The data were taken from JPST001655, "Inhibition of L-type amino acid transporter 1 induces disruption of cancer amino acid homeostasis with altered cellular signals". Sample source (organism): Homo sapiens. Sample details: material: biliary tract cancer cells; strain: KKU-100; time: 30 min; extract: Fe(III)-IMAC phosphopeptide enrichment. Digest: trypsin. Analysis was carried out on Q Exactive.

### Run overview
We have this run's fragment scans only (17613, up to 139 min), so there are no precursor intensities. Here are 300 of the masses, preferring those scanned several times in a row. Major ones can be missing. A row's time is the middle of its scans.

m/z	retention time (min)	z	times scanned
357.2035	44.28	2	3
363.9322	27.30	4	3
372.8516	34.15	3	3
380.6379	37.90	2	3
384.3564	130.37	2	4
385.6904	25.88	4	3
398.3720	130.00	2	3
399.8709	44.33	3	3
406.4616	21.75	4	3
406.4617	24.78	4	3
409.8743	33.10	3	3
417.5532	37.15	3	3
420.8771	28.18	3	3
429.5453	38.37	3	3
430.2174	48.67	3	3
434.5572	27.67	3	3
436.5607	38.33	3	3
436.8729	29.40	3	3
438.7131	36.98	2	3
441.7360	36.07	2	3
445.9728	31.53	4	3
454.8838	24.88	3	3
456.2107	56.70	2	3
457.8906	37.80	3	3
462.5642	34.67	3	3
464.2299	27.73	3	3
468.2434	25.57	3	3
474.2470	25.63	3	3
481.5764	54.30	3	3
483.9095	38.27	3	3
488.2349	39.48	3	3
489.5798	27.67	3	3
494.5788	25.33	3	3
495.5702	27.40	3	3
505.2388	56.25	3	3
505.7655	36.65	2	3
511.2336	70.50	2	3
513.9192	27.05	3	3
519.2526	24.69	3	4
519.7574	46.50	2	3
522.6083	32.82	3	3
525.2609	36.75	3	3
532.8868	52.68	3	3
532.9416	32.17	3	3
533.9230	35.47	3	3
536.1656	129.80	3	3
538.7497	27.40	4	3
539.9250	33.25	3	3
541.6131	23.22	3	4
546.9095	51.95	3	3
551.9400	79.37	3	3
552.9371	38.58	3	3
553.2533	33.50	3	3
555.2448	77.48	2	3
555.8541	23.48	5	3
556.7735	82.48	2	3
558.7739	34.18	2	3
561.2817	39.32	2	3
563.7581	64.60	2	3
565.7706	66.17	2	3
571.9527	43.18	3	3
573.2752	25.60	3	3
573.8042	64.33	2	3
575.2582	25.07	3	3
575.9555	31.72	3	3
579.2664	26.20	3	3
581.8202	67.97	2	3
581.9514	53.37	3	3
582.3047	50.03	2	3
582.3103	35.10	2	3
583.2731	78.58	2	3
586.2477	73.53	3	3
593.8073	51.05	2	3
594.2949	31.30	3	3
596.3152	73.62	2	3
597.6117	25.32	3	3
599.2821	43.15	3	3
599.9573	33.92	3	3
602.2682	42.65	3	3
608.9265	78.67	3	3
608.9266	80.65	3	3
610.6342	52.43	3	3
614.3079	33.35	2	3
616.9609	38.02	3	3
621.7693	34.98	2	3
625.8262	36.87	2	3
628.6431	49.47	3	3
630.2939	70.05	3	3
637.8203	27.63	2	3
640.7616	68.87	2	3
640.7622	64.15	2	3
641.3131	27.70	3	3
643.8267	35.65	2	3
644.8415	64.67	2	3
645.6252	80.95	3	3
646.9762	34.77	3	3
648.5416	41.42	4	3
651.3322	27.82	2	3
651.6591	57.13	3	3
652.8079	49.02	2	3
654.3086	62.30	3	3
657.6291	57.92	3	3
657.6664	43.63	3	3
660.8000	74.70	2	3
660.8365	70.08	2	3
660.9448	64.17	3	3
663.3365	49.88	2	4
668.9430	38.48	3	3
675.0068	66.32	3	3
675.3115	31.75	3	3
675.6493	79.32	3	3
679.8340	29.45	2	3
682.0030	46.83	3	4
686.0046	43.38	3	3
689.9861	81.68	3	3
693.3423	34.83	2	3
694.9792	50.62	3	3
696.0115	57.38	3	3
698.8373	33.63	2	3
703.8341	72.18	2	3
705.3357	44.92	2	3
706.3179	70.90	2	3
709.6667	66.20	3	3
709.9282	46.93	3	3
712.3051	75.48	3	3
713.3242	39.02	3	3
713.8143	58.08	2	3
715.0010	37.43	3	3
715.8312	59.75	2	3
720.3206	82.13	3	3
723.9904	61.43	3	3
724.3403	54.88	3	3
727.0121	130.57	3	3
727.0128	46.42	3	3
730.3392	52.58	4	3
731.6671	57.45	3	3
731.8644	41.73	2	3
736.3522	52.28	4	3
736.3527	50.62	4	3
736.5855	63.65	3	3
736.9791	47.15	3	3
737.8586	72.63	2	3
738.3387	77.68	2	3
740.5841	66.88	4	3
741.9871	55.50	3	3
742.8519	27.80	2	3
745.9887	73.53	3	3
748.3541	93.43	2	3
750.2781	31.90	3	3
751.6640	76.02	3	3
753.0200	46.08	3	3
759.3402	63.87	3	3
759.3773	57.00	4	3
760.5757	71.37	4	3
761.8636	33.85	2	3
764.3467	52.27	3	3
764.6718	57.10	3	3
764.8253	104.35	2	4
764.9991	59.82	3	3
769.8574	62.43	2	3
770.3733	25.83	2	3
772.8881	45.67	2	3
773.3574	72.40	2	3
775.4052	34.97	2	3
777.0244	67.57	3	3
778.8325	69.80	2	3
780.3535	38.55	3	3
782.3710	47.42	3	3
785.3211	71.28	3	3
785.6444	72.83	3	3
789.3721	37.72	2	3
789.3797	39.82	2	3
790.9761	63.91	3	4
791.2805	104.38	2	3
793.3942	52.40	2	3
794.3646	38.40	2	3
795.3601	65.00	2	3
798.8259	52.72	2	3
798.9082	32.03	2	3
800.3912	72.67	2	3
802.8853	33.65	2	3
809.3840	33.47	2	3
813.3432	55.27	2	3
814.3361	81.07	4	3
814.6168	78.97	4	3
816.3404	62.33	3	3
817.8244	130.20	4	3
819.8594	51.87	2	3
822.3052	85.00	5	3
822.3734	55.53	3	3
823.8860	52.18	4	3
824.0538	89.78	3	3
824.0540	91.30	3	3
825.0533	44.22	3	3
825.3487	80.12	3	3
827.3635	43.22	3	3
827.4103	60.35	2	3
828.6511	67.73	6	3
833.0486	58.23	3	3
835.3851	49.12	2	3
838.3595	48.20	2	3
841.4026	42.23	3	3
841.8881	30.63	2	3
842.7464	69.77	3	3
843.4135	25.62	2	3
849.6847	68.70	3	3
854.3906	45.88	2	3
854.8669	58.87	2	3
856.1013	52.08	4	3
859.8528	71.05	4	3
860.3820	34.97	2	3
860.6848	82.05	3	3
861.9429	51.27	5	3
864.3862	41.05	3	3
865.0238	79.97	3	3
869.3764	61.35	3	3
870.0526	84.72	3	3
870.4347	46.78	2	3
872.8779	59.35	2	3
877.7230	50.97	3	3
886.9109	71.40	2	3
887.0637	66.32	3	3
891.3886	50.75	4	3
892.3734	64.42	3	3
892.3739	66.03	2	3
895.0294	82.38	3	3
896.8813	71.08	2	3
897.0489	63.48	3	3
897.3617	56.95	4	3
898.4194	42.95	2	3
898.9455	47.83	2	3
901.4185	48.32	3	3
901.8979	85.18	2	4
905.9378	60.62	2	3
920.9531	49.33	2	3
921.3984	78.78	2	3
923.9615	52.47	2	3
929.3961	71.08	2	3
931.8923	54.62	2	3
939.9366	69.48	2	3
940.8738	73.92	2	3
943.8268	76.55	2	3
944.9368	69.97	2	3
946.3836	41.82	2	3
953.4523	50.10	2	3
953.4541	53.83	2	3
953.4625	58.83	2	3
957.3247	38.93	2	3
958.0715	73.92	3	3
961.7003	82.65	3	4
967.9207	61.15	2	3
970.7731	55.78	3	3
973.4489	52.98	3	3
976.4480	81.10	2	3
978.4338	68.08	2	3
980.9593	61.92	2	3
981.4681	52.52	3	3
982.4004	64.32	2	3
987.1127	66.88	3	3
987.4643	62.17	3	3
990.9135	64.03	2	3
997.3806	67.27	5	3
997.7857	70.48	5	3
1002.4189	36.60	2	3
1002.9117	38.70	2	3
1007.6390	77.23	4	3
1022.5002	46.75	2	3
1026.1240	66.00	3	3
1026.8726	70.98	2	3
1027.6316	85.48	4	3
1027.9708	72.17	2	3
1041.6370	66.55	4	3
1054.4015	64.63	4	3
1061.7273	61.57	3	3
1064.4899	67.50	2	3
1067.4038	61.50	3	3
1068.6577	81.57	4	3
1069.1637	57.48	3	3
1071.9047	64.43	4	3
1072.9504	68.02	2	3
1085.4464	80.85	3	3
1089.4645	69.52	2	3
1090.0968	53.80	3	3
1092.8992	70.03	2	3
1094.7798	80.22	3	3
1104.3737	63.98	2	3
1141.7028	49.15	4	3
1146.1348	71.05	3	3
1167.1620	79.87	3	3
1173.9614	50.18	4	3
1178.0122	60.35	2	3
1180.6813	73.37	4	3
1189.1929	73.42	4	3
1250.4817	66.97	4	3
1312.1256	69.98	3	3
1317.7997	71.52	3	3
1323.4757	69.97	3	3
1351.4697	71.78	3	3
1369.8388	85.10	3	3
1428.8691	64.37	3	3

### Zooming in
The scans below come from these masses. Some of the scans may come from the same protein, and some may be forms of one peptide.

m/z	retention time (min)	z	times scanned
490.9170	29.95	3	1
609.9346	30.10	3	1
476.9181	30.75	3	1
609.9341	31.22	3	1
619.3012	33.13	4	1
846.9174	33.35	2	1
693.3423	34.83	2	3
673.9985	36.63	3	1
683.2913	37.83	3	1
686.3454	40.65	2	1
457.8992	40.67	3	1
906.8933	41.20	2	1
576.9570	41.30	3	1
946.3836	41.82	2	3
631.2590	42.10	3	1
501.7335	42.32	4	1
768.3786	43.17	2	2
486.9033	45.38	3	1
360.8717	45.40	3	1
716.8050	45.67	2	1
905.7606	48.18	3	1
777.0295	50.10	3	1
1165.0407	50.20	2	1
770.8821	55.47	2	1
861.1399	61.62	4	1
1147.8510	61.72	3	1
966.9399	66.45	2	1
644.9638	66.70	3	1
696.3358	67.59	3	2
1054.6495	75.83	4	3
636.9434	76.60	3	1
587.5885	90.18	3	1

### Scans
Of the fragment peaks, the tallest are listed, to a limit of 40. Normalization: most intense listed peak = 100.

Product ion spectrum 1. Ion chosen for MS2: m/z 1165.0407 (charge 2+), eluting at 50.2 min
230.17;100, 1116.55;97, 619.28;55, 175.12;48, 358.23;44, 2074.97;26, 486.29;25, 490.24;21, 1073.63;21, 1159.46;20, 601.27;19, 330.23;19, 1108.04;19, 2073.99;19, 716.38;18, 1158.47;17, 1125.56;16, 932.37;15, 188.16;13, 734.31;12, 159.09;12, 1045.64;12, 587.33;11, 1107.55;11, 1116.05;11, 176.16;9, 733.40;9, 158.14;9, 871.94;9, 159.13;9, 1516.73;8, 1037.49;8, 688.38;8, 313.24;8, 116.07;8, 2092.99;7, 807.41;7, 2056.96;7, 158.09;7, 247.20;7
Peptide call: (tmt)-QQTEK(tmt)PES(ph)EDEWER
Conf.: high, 99%
Close rivals: none
Labelled peaks: 230.17 is whole tag, 619.28 is y4, 175.12 is y1, 358.23 is b1, 486.29 is b2, 490.24 is y3, 1073.63 is b5, 601.27 is y4-H2O, 330.23 is a1, 716.38 is b4, 1158.47 is y9-H3PO4, 932.37 is y7-H3PO4, 734.31 is y5, 159.09 is immonium W, 1045.64 is a5, 587.33 is b3, 1116.05 is precursor-H3PO4^2, 688.38 is a4, 158.09 is y1-NH3

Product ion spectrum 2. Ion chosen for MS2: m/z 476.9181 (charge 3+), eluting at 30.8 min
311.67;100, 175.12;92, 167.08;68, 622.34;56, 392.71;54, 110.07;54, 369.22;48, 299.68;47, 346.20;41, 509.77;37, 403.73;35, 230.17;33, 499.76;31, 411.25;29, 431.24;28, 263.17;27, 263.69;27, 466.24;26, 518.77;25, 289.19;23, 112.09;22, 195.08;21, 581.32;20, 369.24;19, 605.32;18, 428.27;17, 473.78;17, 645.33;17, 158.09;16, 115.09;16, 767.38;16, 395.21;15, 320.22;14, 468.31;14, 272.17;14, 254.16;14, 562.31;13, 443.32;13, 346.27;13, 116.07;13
Peptide call: (tmt)-RPDADVDQQR
Conf.: fairly high, 90%
Close rivals: none
Labelled peaks: 175.12 is y1, 392.71 is b5^2, 299.68 is b3^2, 230.17 is whole tag, 499.76 is b7^2, 431.24 is y3, 112.09 is immonium R-NH3, 581.32 is b3-NH3, 645.33 is y5, 158.09 is y1-NH3, 767.38 is b5-NH3

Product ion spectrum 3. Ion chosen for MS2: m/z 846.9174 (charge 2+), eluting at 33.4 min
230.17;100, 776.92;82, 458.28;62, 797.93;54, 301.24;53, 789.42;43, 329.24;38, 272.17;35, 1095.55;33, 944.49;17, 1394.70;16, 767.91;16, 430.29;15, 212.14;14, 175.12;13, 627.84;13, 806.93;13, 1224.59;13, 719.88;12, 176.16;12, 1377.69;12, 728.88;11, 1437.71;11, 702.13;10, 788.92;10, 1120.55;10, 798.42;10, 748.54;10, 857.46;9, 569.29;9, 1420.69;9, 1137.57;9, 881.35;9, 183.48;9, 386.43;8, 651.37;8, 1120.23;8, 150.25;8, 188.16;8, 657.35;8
Peptide call: (tmt)-VEPSSQSPGRS(ph)PR
Conf.: high, 99%
Close rivals: none
Labelled peaks: 230.17 is whole tag, 458.28 is b2, 797.93 is precursor-H3PO4^2, 301.24 is a1, 329.24 is b1, 272.17 is y2, 944.49 is b7, 430.29 is a2, 175.12 is y1, 627.84 is b10^2, 569.29 is y11-H3PO4^2, 1137.57 is y11-H3PO4, 651.37 is y6-H3PO4

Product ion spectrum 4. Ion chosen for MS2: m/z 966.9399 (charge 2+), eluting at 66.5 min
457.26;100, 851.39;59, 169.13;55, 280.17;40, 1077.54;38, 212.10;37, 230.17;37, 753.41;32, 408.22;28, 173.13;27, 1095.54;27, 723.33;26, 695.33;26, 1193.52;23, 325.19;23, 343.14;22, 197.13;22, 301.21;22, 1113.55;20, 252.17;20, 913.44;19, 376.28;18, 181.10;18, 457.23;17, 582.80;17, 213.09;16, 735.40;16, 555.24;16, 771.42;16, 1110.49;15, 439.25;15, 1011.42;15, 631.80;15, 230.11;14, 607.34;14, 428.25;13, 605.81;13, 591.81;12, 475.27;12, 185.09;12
Peptide call: (tmt)-ASS(ph)PAQC(cam)VTPVQT(ph)VV
Conf.: medium, 65%
Close rivals: (tmt)-AS(ph)SPAQC(cam)VTPVQT(ph)VV [very low, 15%]; (tmt)-ASS(ph)PAQC(cam)VT(ph)PVQTVV [very low, 10%]
Positional isomers that this scan does not fully resolve.
Labelled peaks (first sequence): 457.26 is b3-H3PO4, 851.39 is b6, 230.17 is whole tag, 753.41 is b6-H3PO4, 723.33 is b5, 695.33 is a5, 1193.52 is b9-H2O, 325.19 is int PVQ, 301.21 is b1, 1113.55 is b9-H3PO4, 913.44 is b7-H3PO4, 555.24 is b3, 1110.49 is b8, 1011.42 is b7, 428.25 is y4-H3PO4

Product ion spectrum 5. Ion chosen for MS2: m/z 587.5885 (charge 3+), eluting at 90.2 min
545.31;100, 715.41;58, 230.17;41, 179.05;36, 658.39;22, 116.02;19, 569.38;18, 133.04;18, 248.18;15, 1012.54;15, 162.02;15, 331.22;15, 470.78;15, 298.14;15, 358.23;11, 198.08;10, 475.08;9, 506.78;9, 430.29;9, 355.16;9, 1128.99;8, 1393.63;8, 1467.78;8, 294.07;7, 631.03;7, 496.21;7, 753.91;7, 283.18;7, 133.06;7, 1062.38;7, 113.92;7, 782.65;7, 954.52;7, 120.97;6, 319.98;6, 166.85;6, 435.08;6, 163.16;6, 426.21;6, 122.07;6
Peptide call: (tmt)-TVDLGIS(ph)DLEDDC(cam)
Conf.: high, 99%
Close rivals: none
Labelled peaks: 545.31 is b3, 715.41 is b5, 230.17 is whole tag, 179.05 is y1, 658.39 is b4, 133.04 is immonium C(cam), 1012.54 is b8-H3PO4, 331.22 is b1, 430.29 is b2, 294.07 is y2

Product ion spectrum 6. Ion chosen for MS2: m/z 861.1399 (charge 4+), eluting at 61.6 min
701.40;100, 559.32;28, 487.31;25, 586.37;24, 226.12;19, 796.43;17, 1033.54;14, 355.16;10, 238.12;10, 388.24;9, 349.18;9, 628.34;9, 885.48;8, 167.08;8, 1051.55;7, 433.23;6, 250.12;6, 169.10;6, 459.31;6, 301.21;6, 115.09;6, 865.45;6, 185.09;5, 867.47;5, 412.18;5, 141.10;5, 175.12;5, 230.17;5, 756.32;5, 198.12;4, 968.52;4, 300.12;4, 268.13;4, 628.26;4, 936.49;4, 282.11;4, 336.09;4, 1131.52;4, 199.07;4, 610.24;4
Peptide call: (tmt)-ASVVDPSTESS(ph)PAPQEGSEQPASPAS(ph)PLSSR
Conf.: low, 40%
Close rivals: (tmt)-ASVVDPSTES(ph)SPAPQEGSEQPASPAS(ph)PLSSR [very low, 15%]; (tmt)-ASVVDPST(ph)ESSPAPQEGSEQPASPAS(ph)PLSSR [very low, 10%]; (tmt)-ASVVDPSTESSPAPQEGS(ph)EQPASPAS(ph)PLSSR [very low, 10%]
Positional isomers that this scan does not fully resolve.
Labelled peaks (first sequence): 701.40 is b5, 559.32 is y5, 487.31 is b3, 586.37 is b4, 226.12 is int PQ, 796.43 is y8-H3PO4, 355.16 is int PQE, 388.24 is b2, 349.18 is y3, 628.34 is y6-H3PO4, 885.48 is b7, 167.08 is int PS-H2O, 1051.55 is y11-H3PO4, 169.10 is int PA, 459.31 is a3, 301.21 is b1, 185.09 is int PS, 867.47 is b7-H2O, 412.18 is int PQEG, 141.10 is int PA-CO, 175.12 is y1, 230.17 is whole tag, 198.12 is int PQ-CO, 968.52 is b8-H2O, 300.12 is int DPS, 628.26 is int PQEGSE, 282.11 is int DPS-H2O, 336.09 is int S(ph)PA, 1131.52 is y11-H2O

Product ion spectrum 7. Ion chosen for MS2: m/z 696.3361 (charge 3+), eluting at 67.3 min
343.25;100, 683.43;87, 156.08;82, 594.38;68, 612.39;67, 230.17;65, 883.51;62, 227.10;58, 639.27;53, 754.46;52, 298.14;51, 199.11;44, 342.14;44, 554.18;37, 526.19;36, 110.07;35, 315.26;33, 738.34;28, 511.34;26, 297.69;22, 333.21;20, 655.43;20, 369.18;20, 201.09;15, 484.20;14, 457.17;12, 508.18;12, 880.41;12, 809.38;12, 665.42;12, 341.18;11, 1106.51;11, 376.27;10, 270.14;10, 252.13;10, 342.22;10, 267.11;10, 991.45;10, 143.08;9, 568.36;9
Peptide call: (tmt)-LPATAAEPEAAVIS(ph)N(deam)GEH
Conf.: fairly high, 90%
Close rivals: none
Labelled peaks: 343.25 is b1, 683.43 is b5, 156.08 is y1, 594.38 is b4-H2O, 612.39 is b4, 230.17 is whole tag, 883.51 is b7, 227.10 is int EP, 639.27 is y6-H3PO4, 754.46 is b6, 298.14 is int AEP, 199.11 is int EP-CO, 342.14 is y3, 526.19 is y5-H3PO4, 110.07 is immonium H, 315.26 is a1, 738.34 is y7-H3PO4, 511.34 is b3, 655.43 is a5, 369.18 is int AAEP, 201.09 is int AE, 457.17 is y4, 880.41 is y9-H3PO4, 809.38 is y8-H3PO4, 665.42 is b5-H2O, 341.18 is int PATA, 1106.51 is y11-H3PO4, 270.14 is int PAT, 252.13 is int PAT-H2O, 267.11 is y2-H2O, 143.08 is int AA

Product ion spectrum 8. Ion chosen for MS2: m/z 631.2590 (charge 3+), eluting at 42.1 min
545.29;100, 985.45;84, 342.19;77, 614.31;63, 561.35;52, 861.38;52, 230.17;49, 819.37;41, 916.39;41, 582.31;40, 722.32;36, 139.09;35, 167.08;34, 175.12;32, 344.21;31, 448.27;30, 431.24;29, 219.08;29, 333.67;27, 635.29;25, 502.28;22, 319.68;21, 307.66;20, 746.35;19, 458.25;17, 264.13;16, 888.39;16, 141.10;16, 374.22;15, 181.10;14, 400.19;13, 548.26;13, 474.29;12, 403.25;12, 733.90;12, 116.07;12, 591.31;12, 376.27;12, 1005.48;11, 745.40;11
Peptide call: (tmt)-NSNS(ph)PPS(ph)PSSMNQR
Conf.: high, 99%
Close rivals: none
Labelled peaks: 545.29 is b3, 985.45 is y9-H3PO4, 614.31 is b4-H3PO4, 230.17 is whole tag, 819.37 is y7, 722.32 is y6, 175.12 is y1, 344.21 is b1, 431.24 is b2, 635.29 is y5, 400.19 is y3-NH3, 548.26 is y4, 403.25 is a2

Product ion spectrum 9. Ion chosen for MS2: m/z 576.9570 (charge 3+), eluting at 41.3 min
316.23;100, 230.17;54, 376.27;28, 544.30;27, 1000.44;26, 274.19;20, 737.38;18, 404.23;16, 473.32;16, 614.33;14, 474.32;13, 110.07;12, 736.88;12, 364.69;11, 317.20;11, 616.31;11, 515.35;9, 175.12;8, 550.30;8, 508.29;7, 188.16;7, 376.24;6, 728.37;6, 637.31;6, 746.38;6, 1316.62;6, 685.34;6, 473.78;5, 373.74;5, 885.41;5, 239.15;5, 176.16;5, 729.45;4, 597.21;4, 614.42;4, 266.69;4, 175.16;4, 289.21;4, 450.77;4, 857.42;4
Peptide call: (tmt)-SSPDS(ph)AEDVRK(tmt)
Conf.: high, 99%
Close rivals: none
Labelled peaks: 316.23 is y3^2, 230.17 is whole tag, 376.27 is y1, 544.30 is precursor-H3PO4^3, 1000.44 is b8-H3PO4, 404.23 is b2, 614.33 is y9-H3PO4^2, 317.20 is b1, 616.31 is b4, 515.35 is y2-NH3, 508.29 is y7-H3PO4^2, 376.24 is a2, 685.34 is b5-H3PO4, 473.78 is y6^2, 373.74 is y4^2, 885.41 is b7-H3PO4, 729.45 is y4-NH3, 614.42 is y3-NH3, 266.69 is y2^2, 289.21 is a1

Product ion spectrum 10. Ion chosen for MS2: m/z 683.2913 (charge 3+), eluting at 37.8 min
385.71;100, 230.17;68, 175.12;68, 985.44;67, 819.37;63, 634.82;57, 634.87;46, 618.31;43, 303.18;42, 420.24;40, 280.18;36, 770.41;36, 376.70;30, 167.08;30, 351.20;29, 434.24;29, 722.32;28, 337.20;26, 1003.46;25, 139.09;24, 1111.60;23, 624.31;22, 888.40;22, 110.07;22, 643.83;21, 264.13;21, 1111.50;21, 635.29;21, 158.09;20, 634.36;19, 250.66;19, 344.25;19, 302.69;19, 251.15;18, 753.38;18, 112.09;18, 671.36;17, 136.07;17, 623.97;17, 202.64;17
Against scan 8, the neutral mass is about 156.10 Da heavier. The peaks in common include that scan's y1, y5, y6 and y7.
Peptide call: (tmt)-RNSNS(ph)PPS(ph)PSSMNQR
Conf.: high, 99%
Close rivals: none
Labelled peaks: 385.71 is b5-H3PO4^2, 230.17 is whole tag, 175.12 is y1, 985.44 is y9-H3PO4, 819.37 is y7, 303.18 is y2, 770.41 is b5-H3PO4, 351.20 is b4^2, 434.24 is b6-H3PO4^2, 722.32 is y6, 888.40 is y8-H3PO4, 635.29 is y5, 158.09 is y1-NH3, 250.66 is b2^2, 112.09 is immonium R-NH3

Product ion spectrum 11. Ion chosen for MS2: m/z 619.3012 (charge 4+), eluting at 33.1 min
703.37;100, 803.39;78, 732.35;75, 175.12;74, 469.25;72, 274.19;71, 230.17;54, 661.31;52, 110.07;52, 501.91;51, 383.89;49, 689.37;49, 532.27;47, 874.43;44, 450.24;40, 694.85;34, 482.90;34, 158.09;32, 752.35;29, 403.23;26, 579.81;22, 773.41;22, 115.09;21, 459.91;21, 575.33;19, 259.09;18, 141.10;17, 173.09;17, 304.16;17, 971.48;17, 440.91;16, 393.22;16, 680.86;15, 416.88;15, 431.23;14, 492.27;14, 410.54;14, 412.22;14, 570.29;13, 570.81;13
Peptide call: (tmt)-RTGSRPSS(ph)HGGGGPAAAEEEVR
Conf.: very low, 30%
Close rivals: (tmt)-RTGS(ph)RPSSHGGGGPAAAEEEVR [very low, 25%]; (tmt)-RTGSRPS(ph)SHGGGGPAAAEEEVR [very low, 25%]; (tmt)-RT(ph)GSRPSSHGGGGPAAAEEEVR [very low, 10%]
Positional isomers that this scan does not fully resolve.
Labelled peaks (first sequence): 703.37 is b13-H3PO4^2, 803.39 is y7, 732.35 is y6, 175.12 is y1, 274.19 is y2, 230.17 is whole tag, 661.31 is y5, 110.07 is immonium H, 501.91 is b13^3, 532.27 is y4, 874.43 is y8, 482.90 is b12^3, 158.09 is y1-NH3, 752.35 is b13^2, 403.23 is y3, 259.09 is int EE, 971.48 is y9

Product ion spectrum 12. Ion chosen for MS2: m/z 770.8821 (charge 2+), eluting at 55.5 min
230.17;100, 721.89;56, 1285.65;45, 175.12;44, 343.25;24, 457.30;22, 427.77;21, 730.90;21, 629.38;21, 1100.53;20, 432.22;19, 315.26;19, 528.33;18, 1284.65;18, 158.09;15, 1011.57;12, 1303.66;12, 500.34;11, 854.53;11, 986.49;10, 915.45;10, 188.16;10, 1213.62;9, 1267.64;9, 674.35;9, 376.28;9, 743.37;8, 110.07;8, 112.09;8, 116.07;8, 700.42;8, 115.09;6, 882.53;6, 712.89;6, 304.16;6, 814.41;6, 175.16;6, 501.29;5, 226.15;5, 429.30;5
Peptide call: (tmt)-LNATAS(ph)LEQER
Conf.: high, 99%
Close rivals: none
Labelled peaks: 230.17 is whole tag, 721.89 is precursor-H3PO4^2, 175.12 is y1, 343.25 is b1, 457.30 is b2, 629.38 is b4, 1100.53 is y10-H3PO4, 432.22 is y3, 315.26 is a1, 528.33 is b3, 158.09 is y1-NH3, 1011.57 is b8-H3PO4, 500.34 is a3, 986.49 is y9-H3PO4, 915.45 is y8-H3PO4, 674.35 is y5, 743.37 is y6-H3PO4, 112.09 is immonium R-NH3, 700.42 is b5, 882.53 is b7-H3PO4, 304.16 is y2, 814.41 is y7-H3PO4, 429.30 is a2

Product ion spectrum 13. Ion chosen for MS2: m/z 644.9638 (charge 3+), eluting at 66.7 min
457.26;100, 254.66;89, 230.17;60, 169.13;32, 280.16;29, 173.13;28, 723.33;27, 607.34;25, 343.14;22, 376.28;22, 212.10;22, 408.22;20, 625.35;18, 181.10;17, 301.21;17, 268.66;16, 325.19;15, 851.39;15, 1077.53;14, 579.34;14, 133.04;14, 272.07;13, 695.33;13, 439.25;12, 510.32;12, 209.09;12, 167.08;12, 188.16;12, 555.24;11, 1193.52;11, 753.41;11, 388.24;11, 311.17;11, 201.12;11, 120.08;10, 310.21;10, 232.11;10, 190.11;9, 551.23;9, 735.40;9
Peptide call: (tmt)-ASS(ph)PAQC(cam)VT(ph)PVQTVV
Conf.: medium, 80%
Close rivals: (tmt)-ASS(ph)PAQC(cam)VTPVQT(ph)VV [very low, 10%]
Positional isomers that this scan does not fully resolve.
Labelled peaks (first sequence): 457.26 is b3-H3PO4, 230.17 is whole tag, 723.33 is b5, 625.35 is b5-H3PO4, 301.21 is b1, 325.19 is int PVQ, 851.39 is b6, 133.04 is immonium C(cam), 695.33 is a5, 555.24 is b3, 1193.52 is b9-H3PO4, 753.41 is b6-H3PO4, 388.24 is b2

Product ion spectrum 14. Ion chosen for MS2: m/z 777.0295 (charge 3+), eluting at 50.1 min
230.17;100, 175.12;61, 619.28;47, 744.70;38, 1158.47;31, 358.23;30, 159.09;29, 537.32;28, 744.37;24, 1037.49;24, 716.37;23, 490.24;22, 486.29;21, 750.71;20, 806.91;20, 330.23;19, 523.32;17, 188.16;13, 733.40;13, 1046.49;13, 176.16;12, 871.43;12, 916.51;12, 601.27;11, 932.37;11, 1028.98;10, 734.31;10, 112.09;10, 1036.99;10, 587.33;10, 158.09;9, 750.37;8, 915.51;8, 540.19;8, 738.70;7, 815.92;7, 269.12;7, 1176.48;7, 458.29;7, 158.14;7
The same neutral mass as scan 1, in a different charge state and at about the same time. The peaks in common include that scan's b1, b2, b3, b4, y1, y3, y4 and y5.
Peptide call: (tmt)-QQTEK(tmt)PES(ph)EDEWER
Conf.: high, 99%
Close rivals: none
Labelled peaks: 230.17 is whole tag, 175.12 is y1, 619.28 is y4, 744.70 is precursor-H3PO4^3 iso1, 1158.47 is y9-H3PO4, 358.23 is b1, 159.09 is immonium W, 537.32 is b5^2, 744.37 is precursor-H3PO4^3, 716.37 is b4, 490.24 is y3, 486.29 is b2, 806.91 is b10-H3PO4^2, 330.23 is a1, 871.43 is b11-H3PO4^2, 601.27 is y4-H2O, 932.37 is y7-H3PO4, 734.31 is y5, 112.09 is immonium R-NH3, 587.33 is b3, 158.09 is y1-NH3, 458.29 is a2

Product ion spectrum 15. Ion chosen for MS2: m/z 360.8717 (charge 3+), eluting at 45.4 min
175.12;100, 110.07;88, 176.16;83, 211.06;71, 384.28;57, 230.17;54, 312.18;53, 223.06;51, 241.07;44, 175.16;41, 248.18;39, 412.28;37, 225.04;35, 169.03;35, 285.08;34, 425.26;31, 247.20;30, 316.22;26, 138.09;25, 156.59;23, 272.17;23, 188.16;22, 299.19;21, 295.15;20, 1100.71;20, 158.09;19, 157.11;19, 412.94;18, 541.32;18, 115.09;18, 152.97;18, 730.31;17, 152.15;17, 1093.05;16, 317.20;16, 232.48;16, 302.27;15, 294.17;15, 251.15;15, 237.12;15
Peptide call: (tmt)-S(-h2o)IEDLHR
Conf.: very low, 35%
Close rivals: (tmt)-S(-h2o)LEDIHR [very low, 35%]; (tmt)-SIE(-h2o)DLHR [very low, 10%]
Labelled peaks (first sequence): 175.12 is y1, 110.07 is immonium H, 384.28 is a2, 230.17 is whole tag, 312.18 is y2, 412.28 is b2, 425.26 is y3, 156.59 is y2^2, 299.19 is b1, 295.15 is y2-NH3, 158.09 is y1-NH3, 157.11 is y1-H2O, 541.32 is b3, 294.17 is y2-H2O

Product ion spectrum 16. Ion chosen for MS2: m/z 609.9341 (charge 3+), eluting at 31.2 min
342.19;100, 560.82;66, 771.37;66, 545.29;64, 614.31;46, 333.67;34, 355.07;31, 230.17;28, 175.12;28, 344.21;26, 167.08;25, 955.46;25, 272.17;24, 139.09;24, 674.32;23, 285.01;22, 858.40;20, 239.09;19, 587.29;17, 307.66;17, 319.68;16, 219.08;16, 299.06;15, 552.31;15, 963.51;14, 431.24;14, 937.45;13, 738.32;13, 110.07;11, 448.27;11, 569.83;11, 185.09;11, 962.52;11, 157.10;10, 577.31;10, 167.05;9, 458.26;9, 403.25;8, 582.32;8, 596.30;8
Against scan 8, the neutral mass is about 63.97 Da lighter. The peaks in common include that scan's b1, b2, b3 and y1.
Peptide call: (tmt)-NSNS(ph)PPSPSSM(ox)NQR
Conf.: fairly high, 85%
Close rivals: none
Labelled peaks: 771.37 is y7-CH4SO, 545.29 is b3, 614.31 is b4-H3PO4, 230.17 is whole tag, 175.12 is y1, 344.21 is b1, 955.46 is y9-CH4SO, 674.32 is y6-CH4SO, 858.40 is y8-CH4SO, 587.29 is y5-CH4SO, 431.24 is b2, 738.32 is y6, 403.25 is a2

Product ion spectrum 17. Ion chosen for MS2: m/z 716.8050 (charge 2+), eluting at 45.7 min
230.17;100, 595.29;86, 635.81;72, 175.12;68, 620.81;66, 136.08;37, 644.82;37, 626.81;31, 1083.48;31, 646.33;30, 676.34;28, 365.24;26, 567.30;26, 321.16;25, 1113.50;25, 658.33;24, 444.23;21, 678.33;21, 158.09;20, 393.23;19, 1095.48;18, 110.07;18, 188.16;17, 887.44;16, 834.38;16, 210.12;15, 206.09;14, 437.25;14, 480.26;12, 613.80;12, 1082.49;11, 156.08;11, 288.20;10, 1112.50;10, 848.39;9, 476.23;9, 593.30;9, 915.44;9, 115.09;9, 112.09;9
Peptide call: (tmt)-YSDM(ox)SS(ph)VYR
Conf.: low, 55%
Close rivals: (tmt)-YSDM(ox)S(ph)SVYR [low, 45%]
Positional isomers that this scan does not fully resolve.
Labelled peaks (first sequence): 230.17 is whole tag, 595.29 is b3, 175.12 is y1, 136.08 is immonium Y, 365.24 is a1, 567.30 is a3, 321.16 is y2-NH3, 678.33 is b4-CH4SO, 158.09 is y1-NH3, 393.23 is b1, 437.25 is y3, 480.26 is b2, 593.30 is y5-H3PO4, 112.09 is immonium R-NH3

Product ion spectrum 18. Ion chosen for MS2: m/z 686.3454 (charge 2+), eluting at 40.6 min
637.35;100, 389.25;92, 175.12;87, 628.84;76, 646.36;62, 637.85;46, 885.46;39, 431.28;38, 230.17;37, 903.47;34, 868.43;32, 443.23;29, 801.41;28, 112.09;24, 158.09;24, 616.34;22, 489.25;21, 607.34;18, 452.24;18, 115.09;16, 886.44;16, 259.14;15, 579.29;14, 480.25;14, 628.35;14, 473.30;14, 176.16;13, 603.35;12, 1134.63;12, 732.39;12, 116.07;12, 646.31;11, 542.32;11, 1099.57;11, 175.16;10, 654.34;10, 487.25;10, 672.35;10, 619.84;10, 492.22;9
Peptide call: (tmt)-SRS(ph)EVDLTR
Conf.: high, 98%
Close rivals: none
Labelled peaks: 637.35 is precursor-H3PO4^2, 389.25 is y3, 175.12 is y1, 885.46 is b6-H3PO4, 230.17 is whole tag, 443.23 is b6-H3PO4^2, 801.41 is y7-H3PO4, 112.09 is immonium R-NH3, 158.09 is y1-NH3, 259.14 is y2-NH3, 473.30 is b2, 603.35 is y5, 732.39 is y6, 542.32 is b3-H3PO4, 487.25 is y4-NH3, 492.22 is b6^2

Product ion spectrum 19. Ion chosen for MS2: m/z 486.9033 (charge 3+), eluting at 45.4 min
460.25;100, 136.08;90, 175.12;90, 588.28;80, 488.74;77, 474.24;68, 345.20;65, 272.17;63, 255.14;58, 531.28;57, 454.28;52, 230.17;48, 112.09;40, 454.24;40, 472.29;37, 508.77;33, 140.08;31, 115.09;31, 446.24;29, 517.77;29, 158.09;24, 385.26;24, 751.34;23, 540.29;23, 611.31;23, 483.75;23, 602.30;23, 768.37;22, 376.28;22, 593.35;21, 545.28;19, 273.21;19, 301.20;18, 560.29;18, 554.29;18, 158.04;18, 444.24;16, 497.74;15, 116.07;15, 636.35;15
Peptide call: (tmt)-DENYRS(ph)LPR
Conf.: high, 99%
Close rivals: none
Labelled peaks: 136.08 is immonium Y, 175.12 is y1, 588.28 is b3, 488.74 is b6-H3PO4^2, 474.24 is b2, 345.20 is b1, 272.17 is y2, 255.14 is y2-NH3, 454.28 is y4-H3PO4, 230.17 is whole tag, 112.09 is immonium R-NH3, 454.24 is precursor-H3PO4^3, 508.77 is y8-H3PO4^2, 446.24 is a2, 158.09 is y1-NH3, 385.26 is y3, 751.34 is b4, 545.28 is b7-H3PO4^2, 560.29 is a3, 444.24 is y7-H3PO4^2

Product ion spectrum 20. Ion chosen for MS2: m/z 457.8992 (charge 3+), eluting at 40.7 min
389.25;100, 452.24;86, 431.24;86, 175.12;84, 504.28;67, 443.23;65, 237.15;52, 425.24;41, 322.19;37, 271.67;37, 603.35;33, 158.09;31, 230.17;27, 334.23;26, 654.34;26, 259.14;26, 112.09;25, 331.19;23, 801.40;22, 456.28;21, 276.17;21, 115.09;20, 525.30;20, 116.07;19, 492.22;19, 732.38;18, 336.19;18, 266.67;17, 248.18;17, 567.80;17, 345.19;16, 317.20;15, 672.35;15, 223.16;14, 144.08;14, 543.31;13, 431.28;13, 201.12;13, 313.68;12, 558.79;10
The same neutral mass as scan 18, at another charge and at about the same time. Shared peaks include scan 18's b6^2, y1, y3, y5 and y6.
Peptide call: (tmt)-SRS(ph)EVDLTR
Conf.: high, 99%
Close rivals: none
Labelled peaks: 389.25 is y3, 175.12 is y1, 504.28 is y4, 443.23 is b6-H3PO4^2, 237.15 is b2^2, 425.24 is precursor-H3PO4^3, 271.67 is b3-H3PO4^2, 603.35 is y5, 158.09 is y1-NH3, 230.17 is whole tag, 259.14 is y2-NH3, 112.09 is immonium R-NH3, 801.40 is y7-H3PO4, 456.28 is b2-NH3, 276.17 is y2, 492.22 is b6^2, 732.38 is y6, 336.19 is b4-H3PO4^2, 317.20 is b1

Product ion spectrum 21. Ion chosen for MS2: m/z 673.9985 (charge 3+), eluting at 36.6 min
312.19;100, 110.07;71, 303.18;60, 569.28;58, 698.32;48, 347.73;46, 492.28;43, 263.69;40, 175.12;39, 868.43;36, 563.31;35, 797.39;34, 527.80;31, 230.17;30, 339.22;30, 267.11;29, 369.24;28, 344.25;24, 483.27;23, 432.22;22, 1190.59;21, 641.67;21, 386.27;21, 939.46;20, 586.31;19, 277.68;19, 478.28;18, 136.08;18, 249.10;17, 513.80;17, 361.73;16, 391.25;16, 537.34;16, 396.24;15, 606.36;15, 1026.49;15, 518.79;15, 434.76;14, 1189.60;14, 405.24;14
Peptide call: (tmt)-RPAS(ph)VSSSAAVEHEQR
Conf.: high, 99%
Close rivals: none
Labelled peaks: 312.19 is b4-H3PO4^2, 110.07 is immonium H, 303.18 is y2, 569.28 is y4, 698.32 is y5, 492.28 is b8-H3PO4^2, 175.12 is y1, 868.43 is y7, 563.31 is b10-H3PO4^2, 797.39 is y6, 527.80 is b9-H3PO4^2, 230.17 is whole tag, 267.11 is int EH, 432.22 is y3, 386.27 is b1, 939.46 is y8, 277.68 is b3^2, 249.10 is int EH-H2O, 361.73 is b5-H3PO4^2, 537.34 is b3-NH3, 1026.49 is y9, 405.24 is b6-H3PO4^2

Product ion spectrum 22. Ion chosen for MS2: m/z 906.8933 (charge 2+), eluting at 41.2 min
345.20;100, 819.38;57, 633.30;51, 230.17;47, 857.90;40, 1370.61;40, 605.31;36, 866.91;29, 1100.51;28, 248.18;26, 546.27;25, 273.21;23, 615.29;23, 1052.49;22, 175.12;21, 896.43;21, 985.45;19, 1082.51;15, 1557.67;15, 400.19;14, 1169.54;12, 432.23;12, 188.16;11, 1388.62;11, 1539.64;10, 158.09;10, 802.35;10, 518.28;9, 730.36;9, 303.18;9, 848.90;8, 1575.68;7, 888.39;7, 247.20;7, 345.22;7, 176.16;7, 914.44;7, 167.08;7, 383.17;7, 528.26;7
Compared with scan 10, this peptide measures about 235.08 Da lighter. Shared peaks include scan 10's y1, y2 and y7.
Peptide call: (tmt)-N(deam)S(ph)NSPPSPSSMNQR
Conf.: fairly high, 85%
Close rivals: none
Labelled peaks: 345.20 is b1, 819.38 is y7, 230.17 is whole tag, 857.90 is precursor-H3PO4^2, 1370.61 is y13-H3PO4, 1100.51 is y10, 615.29 is b4-H3PO4, 175.12 is y1, 896.43 is b7-H3PO4, 985.45 is y9-H2O, 1082.51 is y10-H2O, 400.19 is y3-NH3, 1169.54 is y11-H2O, 158.09 is y1-NH3, 802.35 is y7-NH3, 303.18 is y2, 888.39 is y8-H2O, 528.26 is b3-H3PO4

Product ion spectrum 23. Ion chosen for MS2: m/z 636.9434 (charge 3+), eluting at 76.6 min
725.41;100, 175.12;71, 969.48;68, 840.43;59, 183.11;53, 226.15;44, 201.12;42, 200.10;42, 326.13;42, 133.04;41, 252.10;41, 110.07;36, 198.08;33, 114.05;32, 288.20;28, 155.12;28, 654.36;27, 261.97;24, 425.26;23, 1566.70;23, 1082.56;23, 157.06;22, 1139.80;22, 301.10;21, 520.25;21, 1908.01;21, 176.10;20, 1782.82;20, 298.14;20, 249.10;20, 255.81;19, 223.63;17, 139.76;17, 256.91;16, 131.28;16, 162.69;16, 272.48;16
Peptide call: (ac)-ASC(cam)AS(ph)IDIEDATQHLR
Conf.: medium, 75%
Close rivals: (ac)-AS(ph)C(cam)ASIDIEDATQHLR [very low, 25%]
Positional isomers that this scan does not fully resolve.
Labelled peaks (first sequence): 725.41 is y6, 175.12 is y1, 969.48 is y8, 840.43 is y7, 133.04 is immonium C(cam), 110.07 is immonium H, 114.05 is b1, 288.20 is y2, 654.36 is y5, 425.26 is y3, 1082.56 is y9

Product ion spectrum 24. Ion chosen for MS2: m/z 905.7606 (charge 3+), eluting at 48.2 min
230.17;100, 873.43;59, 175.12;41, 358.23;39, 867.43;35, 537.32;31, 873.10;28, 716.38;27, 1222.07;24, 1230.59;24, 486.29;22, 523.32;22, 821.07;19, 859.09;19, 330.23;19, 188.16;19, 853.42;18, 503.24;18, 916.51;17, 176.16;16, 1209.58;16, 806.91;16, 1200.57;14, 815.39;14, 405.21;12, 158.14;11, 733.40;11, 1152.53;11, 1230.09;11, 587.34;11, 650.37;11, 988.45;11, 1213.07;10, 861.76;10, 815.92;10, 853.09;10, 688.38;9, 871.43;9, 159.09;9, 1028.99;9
Against scan 1, the neutral mass is about 386.19 Da heavier. Shared peaks include scan 1's b1, b2, b3, b4 and y1.
Peptide call: (tmt)-QQTEK(tmt)PES(ph)EDEWERTER
Conf.: high, 99%
Close rivals: none
Labelled peaks: 230.17 is whole tag, 873.43 is precursor-H3PO4^3 iso1, 175.12 is y1, 358.23 is b1, 537.32 is b5^2, 873.10 is precursor-H3PO4^3, 716.38 is b4, 486.29 is b2, 330.23 is a1, 503.24 is y7^2, 806.91 is b10-H3PO4^2, 405.21 is y3, 587.34 is b3, 650.37 is b7^2, 988.45 is y7-NH3, 688.38 is a4, 871.43 is b11-H3PO4^2, 159.09 is immonium W, 1028.99 is b13-H3PO4^2

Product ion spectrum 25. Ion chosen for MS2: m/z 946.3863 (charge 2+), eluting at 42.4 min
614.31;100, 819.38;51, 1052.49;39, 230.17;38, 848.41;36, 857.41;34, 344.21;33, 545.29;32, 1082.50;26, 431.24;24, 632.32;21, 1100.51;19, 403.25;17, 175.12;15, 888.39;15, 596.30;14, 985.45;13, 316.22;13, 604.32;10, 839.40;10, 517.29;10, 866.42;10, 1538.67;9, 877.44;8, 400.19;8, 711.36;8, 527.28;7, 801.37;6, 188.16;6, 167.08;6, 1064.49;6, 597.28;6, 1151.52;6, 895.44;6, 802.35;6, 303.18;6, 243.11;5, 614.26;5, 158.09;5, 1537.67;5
Same neutral mass as scan 8, at another charge and at about the same time. Shared peaks include that scan's b1, b2, b3, y1 and y7.
Peptide call: (tmt)-NSNS(ph)PPS(ph)PSSMNQR
Conf.: fairly high, 95%
Close rivals: none
Labelled peaks: 614.31 is b4-H3PO4, 819.38 is y7, 230.17 is whole tag, 344.21 is b1, 545.29 is b3, 1082.50 is y10-H3PO4, 431.24 is b2, 403.25 is a2, 175.12 is y1, 985.45 is y9-H3PO4, 316.22 is a1, 517.29 is a3, 400.19 is y3-NH3, 711.36 is b5-H3PO4, 527.28 is b3-H2O, 801.37 is y7-H2O, 802.35 is y7-NH3, 303.18 is y2, 243.11 is int NQ, 158.09 is y1-NH3

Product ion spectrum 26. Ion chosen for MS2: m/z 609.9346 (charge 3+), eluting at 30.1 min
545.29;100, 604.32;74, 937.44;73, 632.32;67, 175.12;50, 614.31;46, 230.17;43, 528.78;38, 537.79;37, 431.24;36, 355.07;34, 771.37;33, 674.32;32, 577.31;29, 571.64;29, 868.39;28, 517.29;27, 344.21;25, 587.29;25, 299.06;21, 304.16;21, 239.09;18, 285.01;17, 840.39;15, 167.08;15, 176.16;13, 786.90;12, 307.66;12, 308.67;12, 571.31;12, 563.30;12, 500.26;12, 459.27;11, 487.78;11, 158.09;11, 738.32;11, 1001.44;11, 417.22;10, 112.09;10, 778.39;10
Same precursor as scan 16. A modification may sit on another residue here, which would move the fragments between the two sites. The peaks in common include that scan's b1, b2, b3, y1 and y6.
Peptide call: (tmt)-NSNSPPS(ph)PSSM(ox)NQR
Conf.: medium, 80%
Close rivals: (tmt)-NSNS(ph)PPSPSSM(ox)NQR [very low, 10%]
Positional isomers that this scan does not fully resolve.
Labelled peaks (first sequence): 545.29 is b3, 604.32 is a4, 632.32 is b4, 175.12 is y1, 614.31 is b4-H2O, 230.17 is whole tag, 431.24 is b2, 771.37 is y7-CH4SO, 674.32 is y6-CH4SO, 517.29 is a3, 344.21 is b1, 587.29 is y5-CH4SO, 500.26 is y4-CH4SO, 158.09 is y1-NH3, 738.32 is y6, 1001.44 is y9-H3PO4, 417.22 is y3, 112.09 is immonium R-NH3

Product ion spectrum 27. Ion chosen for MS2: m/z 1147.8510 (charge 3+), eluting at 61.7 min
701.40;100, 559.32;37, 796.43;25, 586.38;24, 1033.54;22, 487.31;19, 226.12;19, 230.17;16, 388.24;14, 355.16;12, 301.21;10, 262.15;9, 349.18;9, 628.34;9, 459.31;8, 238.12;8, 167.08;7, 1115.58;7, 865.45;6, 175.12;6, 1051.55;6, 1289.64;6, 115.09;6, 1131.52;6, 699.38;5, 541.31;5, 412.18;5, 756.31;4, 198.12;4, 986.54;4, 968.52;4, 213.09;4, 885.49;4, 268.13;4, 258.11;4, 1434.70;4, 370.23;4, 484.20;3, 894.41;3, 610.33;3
Peptide call: (tmt)-ASVVDPSTESSPAPQEGSEQPAS(ph)PAS(ph)PLSSR
Conf.: low, 45%
Close rivals: (tmt)-ASVVDPSTESSPAPQEGS(ph)EQPASPAS(ph)PLSSR [low, 40%]; (tmt)-ASVVDPSTESS(ph)PAPQEGSEQPASPAS(ph)PLSSR [very low, 10%]
Positional isomers that this scan does not fully resolve.
Labelled peaks (first sequence): 701.40 is b5, 559.32 is y5, 796.43 is y8-H3PO4, 586.38 is b4, 487.31 is b3, 226.12 is int PQ, 230.17 is whole tag, 388.24 is b2, 355.16 is int PQE, 301.21 is b1, 262.15 is y2, 349.18 is y3, 628.34 is y6-H3PO4, 459.31 is a3, 1115.58 is b9, 175.12 is y1, 1289.64 is b11, 1131.52 is y11-H3PO4, 699.38 is y7-H3PO4, 541.31 is y5-H2O, 412.18 is int PQEG, 198.12 is int PQ-CO, 986.54 is b8, 968.52 is b8-H2O, 213.09 is int DP, 885.49 is b7, 258.11 is int QE, 370.23 is b2-H2O, 894.41 is y8

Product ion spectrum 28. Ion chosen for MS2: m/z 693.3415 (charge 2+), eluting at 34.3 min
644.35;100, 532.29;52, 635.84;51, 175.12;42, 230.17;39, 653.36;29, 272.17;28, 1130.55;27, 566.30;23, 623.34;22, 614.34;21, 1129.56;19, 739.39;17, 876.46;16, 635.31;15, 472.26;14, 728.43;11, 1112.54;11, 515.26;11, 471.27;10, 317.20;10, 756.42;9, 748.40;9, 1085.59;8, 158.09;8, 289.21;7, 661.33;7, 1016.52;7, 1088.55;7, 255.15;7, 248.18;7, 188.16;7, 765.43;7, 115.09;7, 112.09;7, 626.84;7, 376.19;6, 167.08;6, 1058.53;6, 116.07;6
Peptide call: (tmt)-SSSGSLQAS(ph)PR
Conf.: fairly high, 90%
Close rivals: none
Labelled peaks: 644.35 is precursor-H3PO4^2, 175.12 is y1, 230.17 is whole tag, 272.17 is y2, 876.46 is b7, 635.31 is b5, 317.20 is b1, 748.40 is b6, 158.09 is y1-NH3, 289.21 is a1, 1016.52 is b9-H3PO4, 255.15 is y2-NH3, 112.09 is immonium R-NH3

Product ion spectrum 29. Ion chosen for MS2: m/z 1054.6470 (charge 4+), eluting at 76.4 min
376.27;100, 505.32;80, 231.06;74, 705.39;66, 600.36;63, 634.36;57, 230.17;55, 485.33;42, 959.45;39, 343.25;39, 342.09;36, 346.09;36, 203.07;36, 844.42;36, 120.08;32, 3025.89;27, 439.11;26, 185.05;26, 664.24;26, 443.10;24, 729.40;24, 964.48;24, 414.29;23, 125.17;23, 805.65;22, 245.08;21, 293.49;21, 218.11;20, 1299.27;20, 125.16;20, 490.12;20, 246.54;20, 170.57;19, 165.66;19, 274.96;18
Peptide call: none found

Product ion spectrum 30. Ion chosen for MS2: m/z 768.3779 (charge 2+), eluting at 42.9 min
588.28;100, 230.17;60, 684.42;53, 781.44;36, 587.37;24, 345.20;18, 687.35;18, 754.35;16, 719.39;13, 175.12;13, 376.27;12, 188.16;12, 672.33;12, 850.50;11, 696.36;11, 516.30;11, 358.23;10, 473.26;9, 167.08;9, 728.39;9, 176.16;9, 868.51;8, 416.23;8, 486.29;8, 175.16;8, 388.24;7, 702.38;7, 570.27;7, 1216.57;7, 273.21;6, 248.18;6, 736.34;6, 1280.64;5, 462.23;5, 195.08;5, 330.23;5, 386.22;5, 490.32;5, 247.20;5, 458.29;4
Peptide call: (tmt)-DAGDPS(ph)PPNK(tmt)
Conf.: high, 99%
Close rivals: none
Labelled peaks: 588.28 is b4, 230.17 is whole tag, 684.42 is y4, 587.37 is y3, 345.20 is b1, 754.35 is b6-H3PO4, 719.39 is precursor-H3PO4^2, 376.27 is y1, 850.50 is y6-H3PO4, 473.26 is b3, 416.23 is b2, 388.24 is a2, 570.27 is b4-H2O, 490.32 is y2

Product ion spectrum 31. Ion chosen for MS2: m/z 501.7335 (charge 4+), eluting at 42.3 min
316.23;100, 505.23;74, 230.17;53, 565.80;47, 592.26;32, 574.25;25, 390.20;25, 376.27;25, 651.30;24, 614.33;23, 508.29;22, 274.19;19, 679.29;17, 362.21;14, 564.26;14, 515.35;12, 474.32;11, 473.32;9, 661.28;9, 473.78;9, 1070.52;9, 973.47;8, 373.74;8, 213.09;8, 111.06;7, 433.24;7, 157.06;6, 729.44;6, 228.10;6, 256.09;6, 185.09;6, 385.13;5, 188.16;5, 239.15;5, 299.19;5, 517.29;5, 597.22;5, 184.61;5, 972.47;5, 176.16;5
Compared with scan 9, the neutral mass is about 275.06 Da heavier. Recurring here: that scan's y1, y3^2, y4^2 and y6^2. Moved by the same mass: scan 9's b1 to 592.26 (b3 here), b2 to 679.29 (b4 here).
Peptide call: (tmt)-C(cam)DSSPDS(ph)AEDVRK(tmt)
Conf.: high, 99%
Close rivals: none
Labelled peaks: 316.23 is y3^2, 505.23 is b2, 230.17 is whole tag, 565.80 is y8-H3PO4^2, 592.26 is b3, 574.25 is b3-H2O, 390.20 is b1, 376.27 is y1, 651.30 is a4, 614.33 is y9-H3PO4^2, 508.29 is y7-H3PO4^2, 679.29 is b4, 362.21 is a1, 564.26 is a3, 515.35 is y2-NH3, 661.28 is b4-H2O, 473.78 is y6^2, 373.74 is y4^2, 213.09 is int PD, 729.44 is y4-NH3, 185.09 is int SP

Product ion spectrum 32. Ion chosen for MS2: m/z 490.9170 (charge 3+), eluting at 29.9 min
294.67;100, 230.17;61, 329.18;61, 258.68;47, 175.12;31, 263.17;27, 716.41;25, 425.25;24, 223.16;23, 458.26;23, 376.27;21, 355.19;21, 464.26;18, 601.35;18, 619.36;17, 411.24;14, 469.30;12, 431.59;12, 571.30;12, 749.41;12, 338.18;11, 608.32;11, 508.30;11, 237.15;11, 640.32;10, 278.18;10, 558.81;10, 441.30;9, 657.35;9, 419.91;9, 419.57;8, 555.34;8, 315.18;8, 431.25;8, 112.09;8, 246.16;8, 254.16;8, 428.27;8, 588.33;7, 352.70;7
Peptide call: (tmt)-RSDS(ph)PENK(tmt)
Conf.: high, 99%
Close rivals: none
Labelled peaks: 294.67 is b3^2, 230.17 is whole tag, 329.18 is b4-H3PO4^2, 716.41 is y4, 458.26 is precursor-H3PO4^3, 376.27 is y1, 601.35 is y3-H2O, 619.36 is y3, 571.30 is b3-NH3, 237.15 is b2^2, 657.35 is b4-H3PO4, 112.09 is immonium R-NH3, 588.33 is b3

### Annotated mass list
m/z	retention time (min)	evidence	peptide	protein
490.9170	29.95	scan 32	(tmt)-RSDS(ph)PENK(tmt)	WAC
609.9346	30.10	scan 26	(tmt)-NSNSPPS(ph)PSSM(ox)NQR (site uncertain)	IRF2BP2
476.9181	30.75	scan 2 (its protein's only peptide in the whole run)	(tmt)-RPDADVDQQR	DNAJC15 (rests on one peptide)
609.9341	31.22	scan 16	(tmt)-NSNS(ph)PPSPSSM(ox)NQR	IRF2BP2
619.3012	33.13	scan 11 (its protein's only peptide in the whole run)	(tmt)-RTGSRPSS(ph)HGGGGPAAAEEEVR (site uncertain)	DGAT1 (rests on one peptide)
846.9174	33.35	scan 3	(tmt)-VEPSSQSPGRS(ph)PR	ERC1
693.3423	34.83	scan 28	(tmt)-SSSGSLQAS(ph)PR	EDC4
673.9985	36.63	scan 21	(tmt)-RPAS(ph)VSSSAAVEHEQR	IRF2BP2
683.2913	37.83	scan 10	(tmt)-RNSNS(ph)PPS(ph)PSSMNQR	IRF2BP2
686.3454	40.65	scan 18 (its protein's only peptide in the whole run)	(tmt)-SRS(ph)EVDLTR	GMPR2 (rests on one peptide)
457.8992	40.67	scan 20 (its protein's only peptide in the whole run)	(tmt)-SRS(ph)EVDLTR	GMPR2 (rests on one peptide)
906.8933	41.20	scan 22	(tmt)-N(deam)S(ph)NSPPSPSSMNQR	IRF2BP2
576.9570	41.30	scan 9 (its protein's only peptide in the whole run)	(tmt)-SSPDS(ph)AEDVRK(tmt)	AHSG of Bos taurus, a contaminant (rests on one peptide)
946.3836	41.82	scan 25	(tmt)-NSNS(ph)PPS(ph)PSSMNQR	IRF2BP2
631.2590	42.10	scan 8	(tmt)-NSNS(ph)PPS(ph)PSSMNQR	IRF2BP2
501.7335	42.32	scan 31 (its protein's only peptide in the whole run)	(tmt)-C(cam)DSSPDS(ph)AEDVRK(tmt)	AHSG of Bos taurus, a contaminant (rests on one peptide)
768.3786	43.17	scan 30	(tmt)-DAGDPS(ph)PPNK(tmt)	WAC
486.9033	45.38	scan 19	(tmt)-DENYRS(ph)LPR	PARD3
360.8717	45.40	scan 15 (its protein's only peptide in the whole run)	(tmt)-S(-h2o)IEDLHR (only a guess)	FMNL2 (or a close relative), if the peptide is right (rests on one peptide)
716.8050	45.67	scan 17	(tmt)-YSDM(ox)SS(ph)VYR (site uncertain)	BMP2K
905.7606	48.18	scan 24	(tmt)-QQTEK(tmt)PES(ph)EDEWERTER	DHX16
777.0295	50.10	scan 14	(tmt)-QQTEK(tmt)PES(ph)EDEWER	DHX16
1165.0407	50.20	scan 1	(tmt)-QQTEK(tmt)PES(ph)EDEWER	DHX16
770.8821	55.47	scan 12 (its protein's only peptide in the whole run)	(tmt)-LNATAS(ph)LEQER	WFS1 (rests on one peptide)
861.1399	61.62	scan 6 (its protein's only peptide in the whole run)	(tmt)-ASVVDPSTESS(ph)PAPQEGSEQPASPAS(ph)PLSSR (only a guess)	TBC1D9B, if the peptide is right (rests on one peptide)
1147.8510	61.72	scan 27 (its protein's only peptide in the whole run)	(tmt)-ASVVDPSTESSPAPQEGSEQPAS(ph)PAS(ph)PLSSR (site uncertain)	TBC1D9B (rests on one peptide)
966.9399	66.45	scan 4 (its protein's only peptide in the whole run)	(tmt)-ASS(ph)PAQC(cam)VTPVQT(ph)VV (site uncertain)	MTMR2 (rests on one peptide)
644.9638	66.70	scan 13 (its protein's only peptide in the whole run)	(tmt)-ASS(ph)PAQC(cam)VT(ph)PVQTVV (site uncertain)	MTMR2 (rests on one peptide)
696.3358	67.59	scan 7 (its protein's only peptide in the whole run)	(tmt)-LPATAAEPEAAVIS(ph)N(deam)GEH	HMGCS1 (rests on one peptide)
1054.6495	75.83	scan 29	unlabelled	-
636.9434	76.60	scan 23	(ac)-ASC(cam)AS(ph)IDIEDATQHLR (site uncertain)	EDC4
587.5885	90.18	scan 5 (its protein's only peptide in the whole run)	(tmt)-TVDLGIS(ph)DLEDDC(cam)	DDX55 (rests on one peptide)

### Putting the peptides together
- Scans 1, 14 and 24: 2 peptides of Pre-mRNA-splicing factor ATP-dependent RNA helicase DHX16 (DHX16, O60231). These scans cover residues 153-169 of its 1041 residues.
- Scans 8, 10, 16, 21, 22, 25 and 26: 3 peptides of Interferon regulatory factor 2-binding protein 2 (IRF2BP2, Q7Z5L9). These scans cover residues 237-252 and 453-467 of its 587 residues.
- Scans 9 and 31: 2 peptides of Alpha-2-HS-glycoprotein (AHSG, P12763, Bos taurus), a common contaminant. These scans cover residues 132-144 of its 359 residues.
- Scans 23 and 28: 2 peptides of Enhancer of mRNA-decapping protein 4 (EDC4, Q6P2E9). These scans cover residues 2-17 and 668-678 of its 1401 residues.
- Scans 30 and 32: 2 peptides of WW domain-containing adapter protein with coiled-coil (WAC, Q9BTA9). These scans cover residues 48-57 and 61-68 of its 647 residues.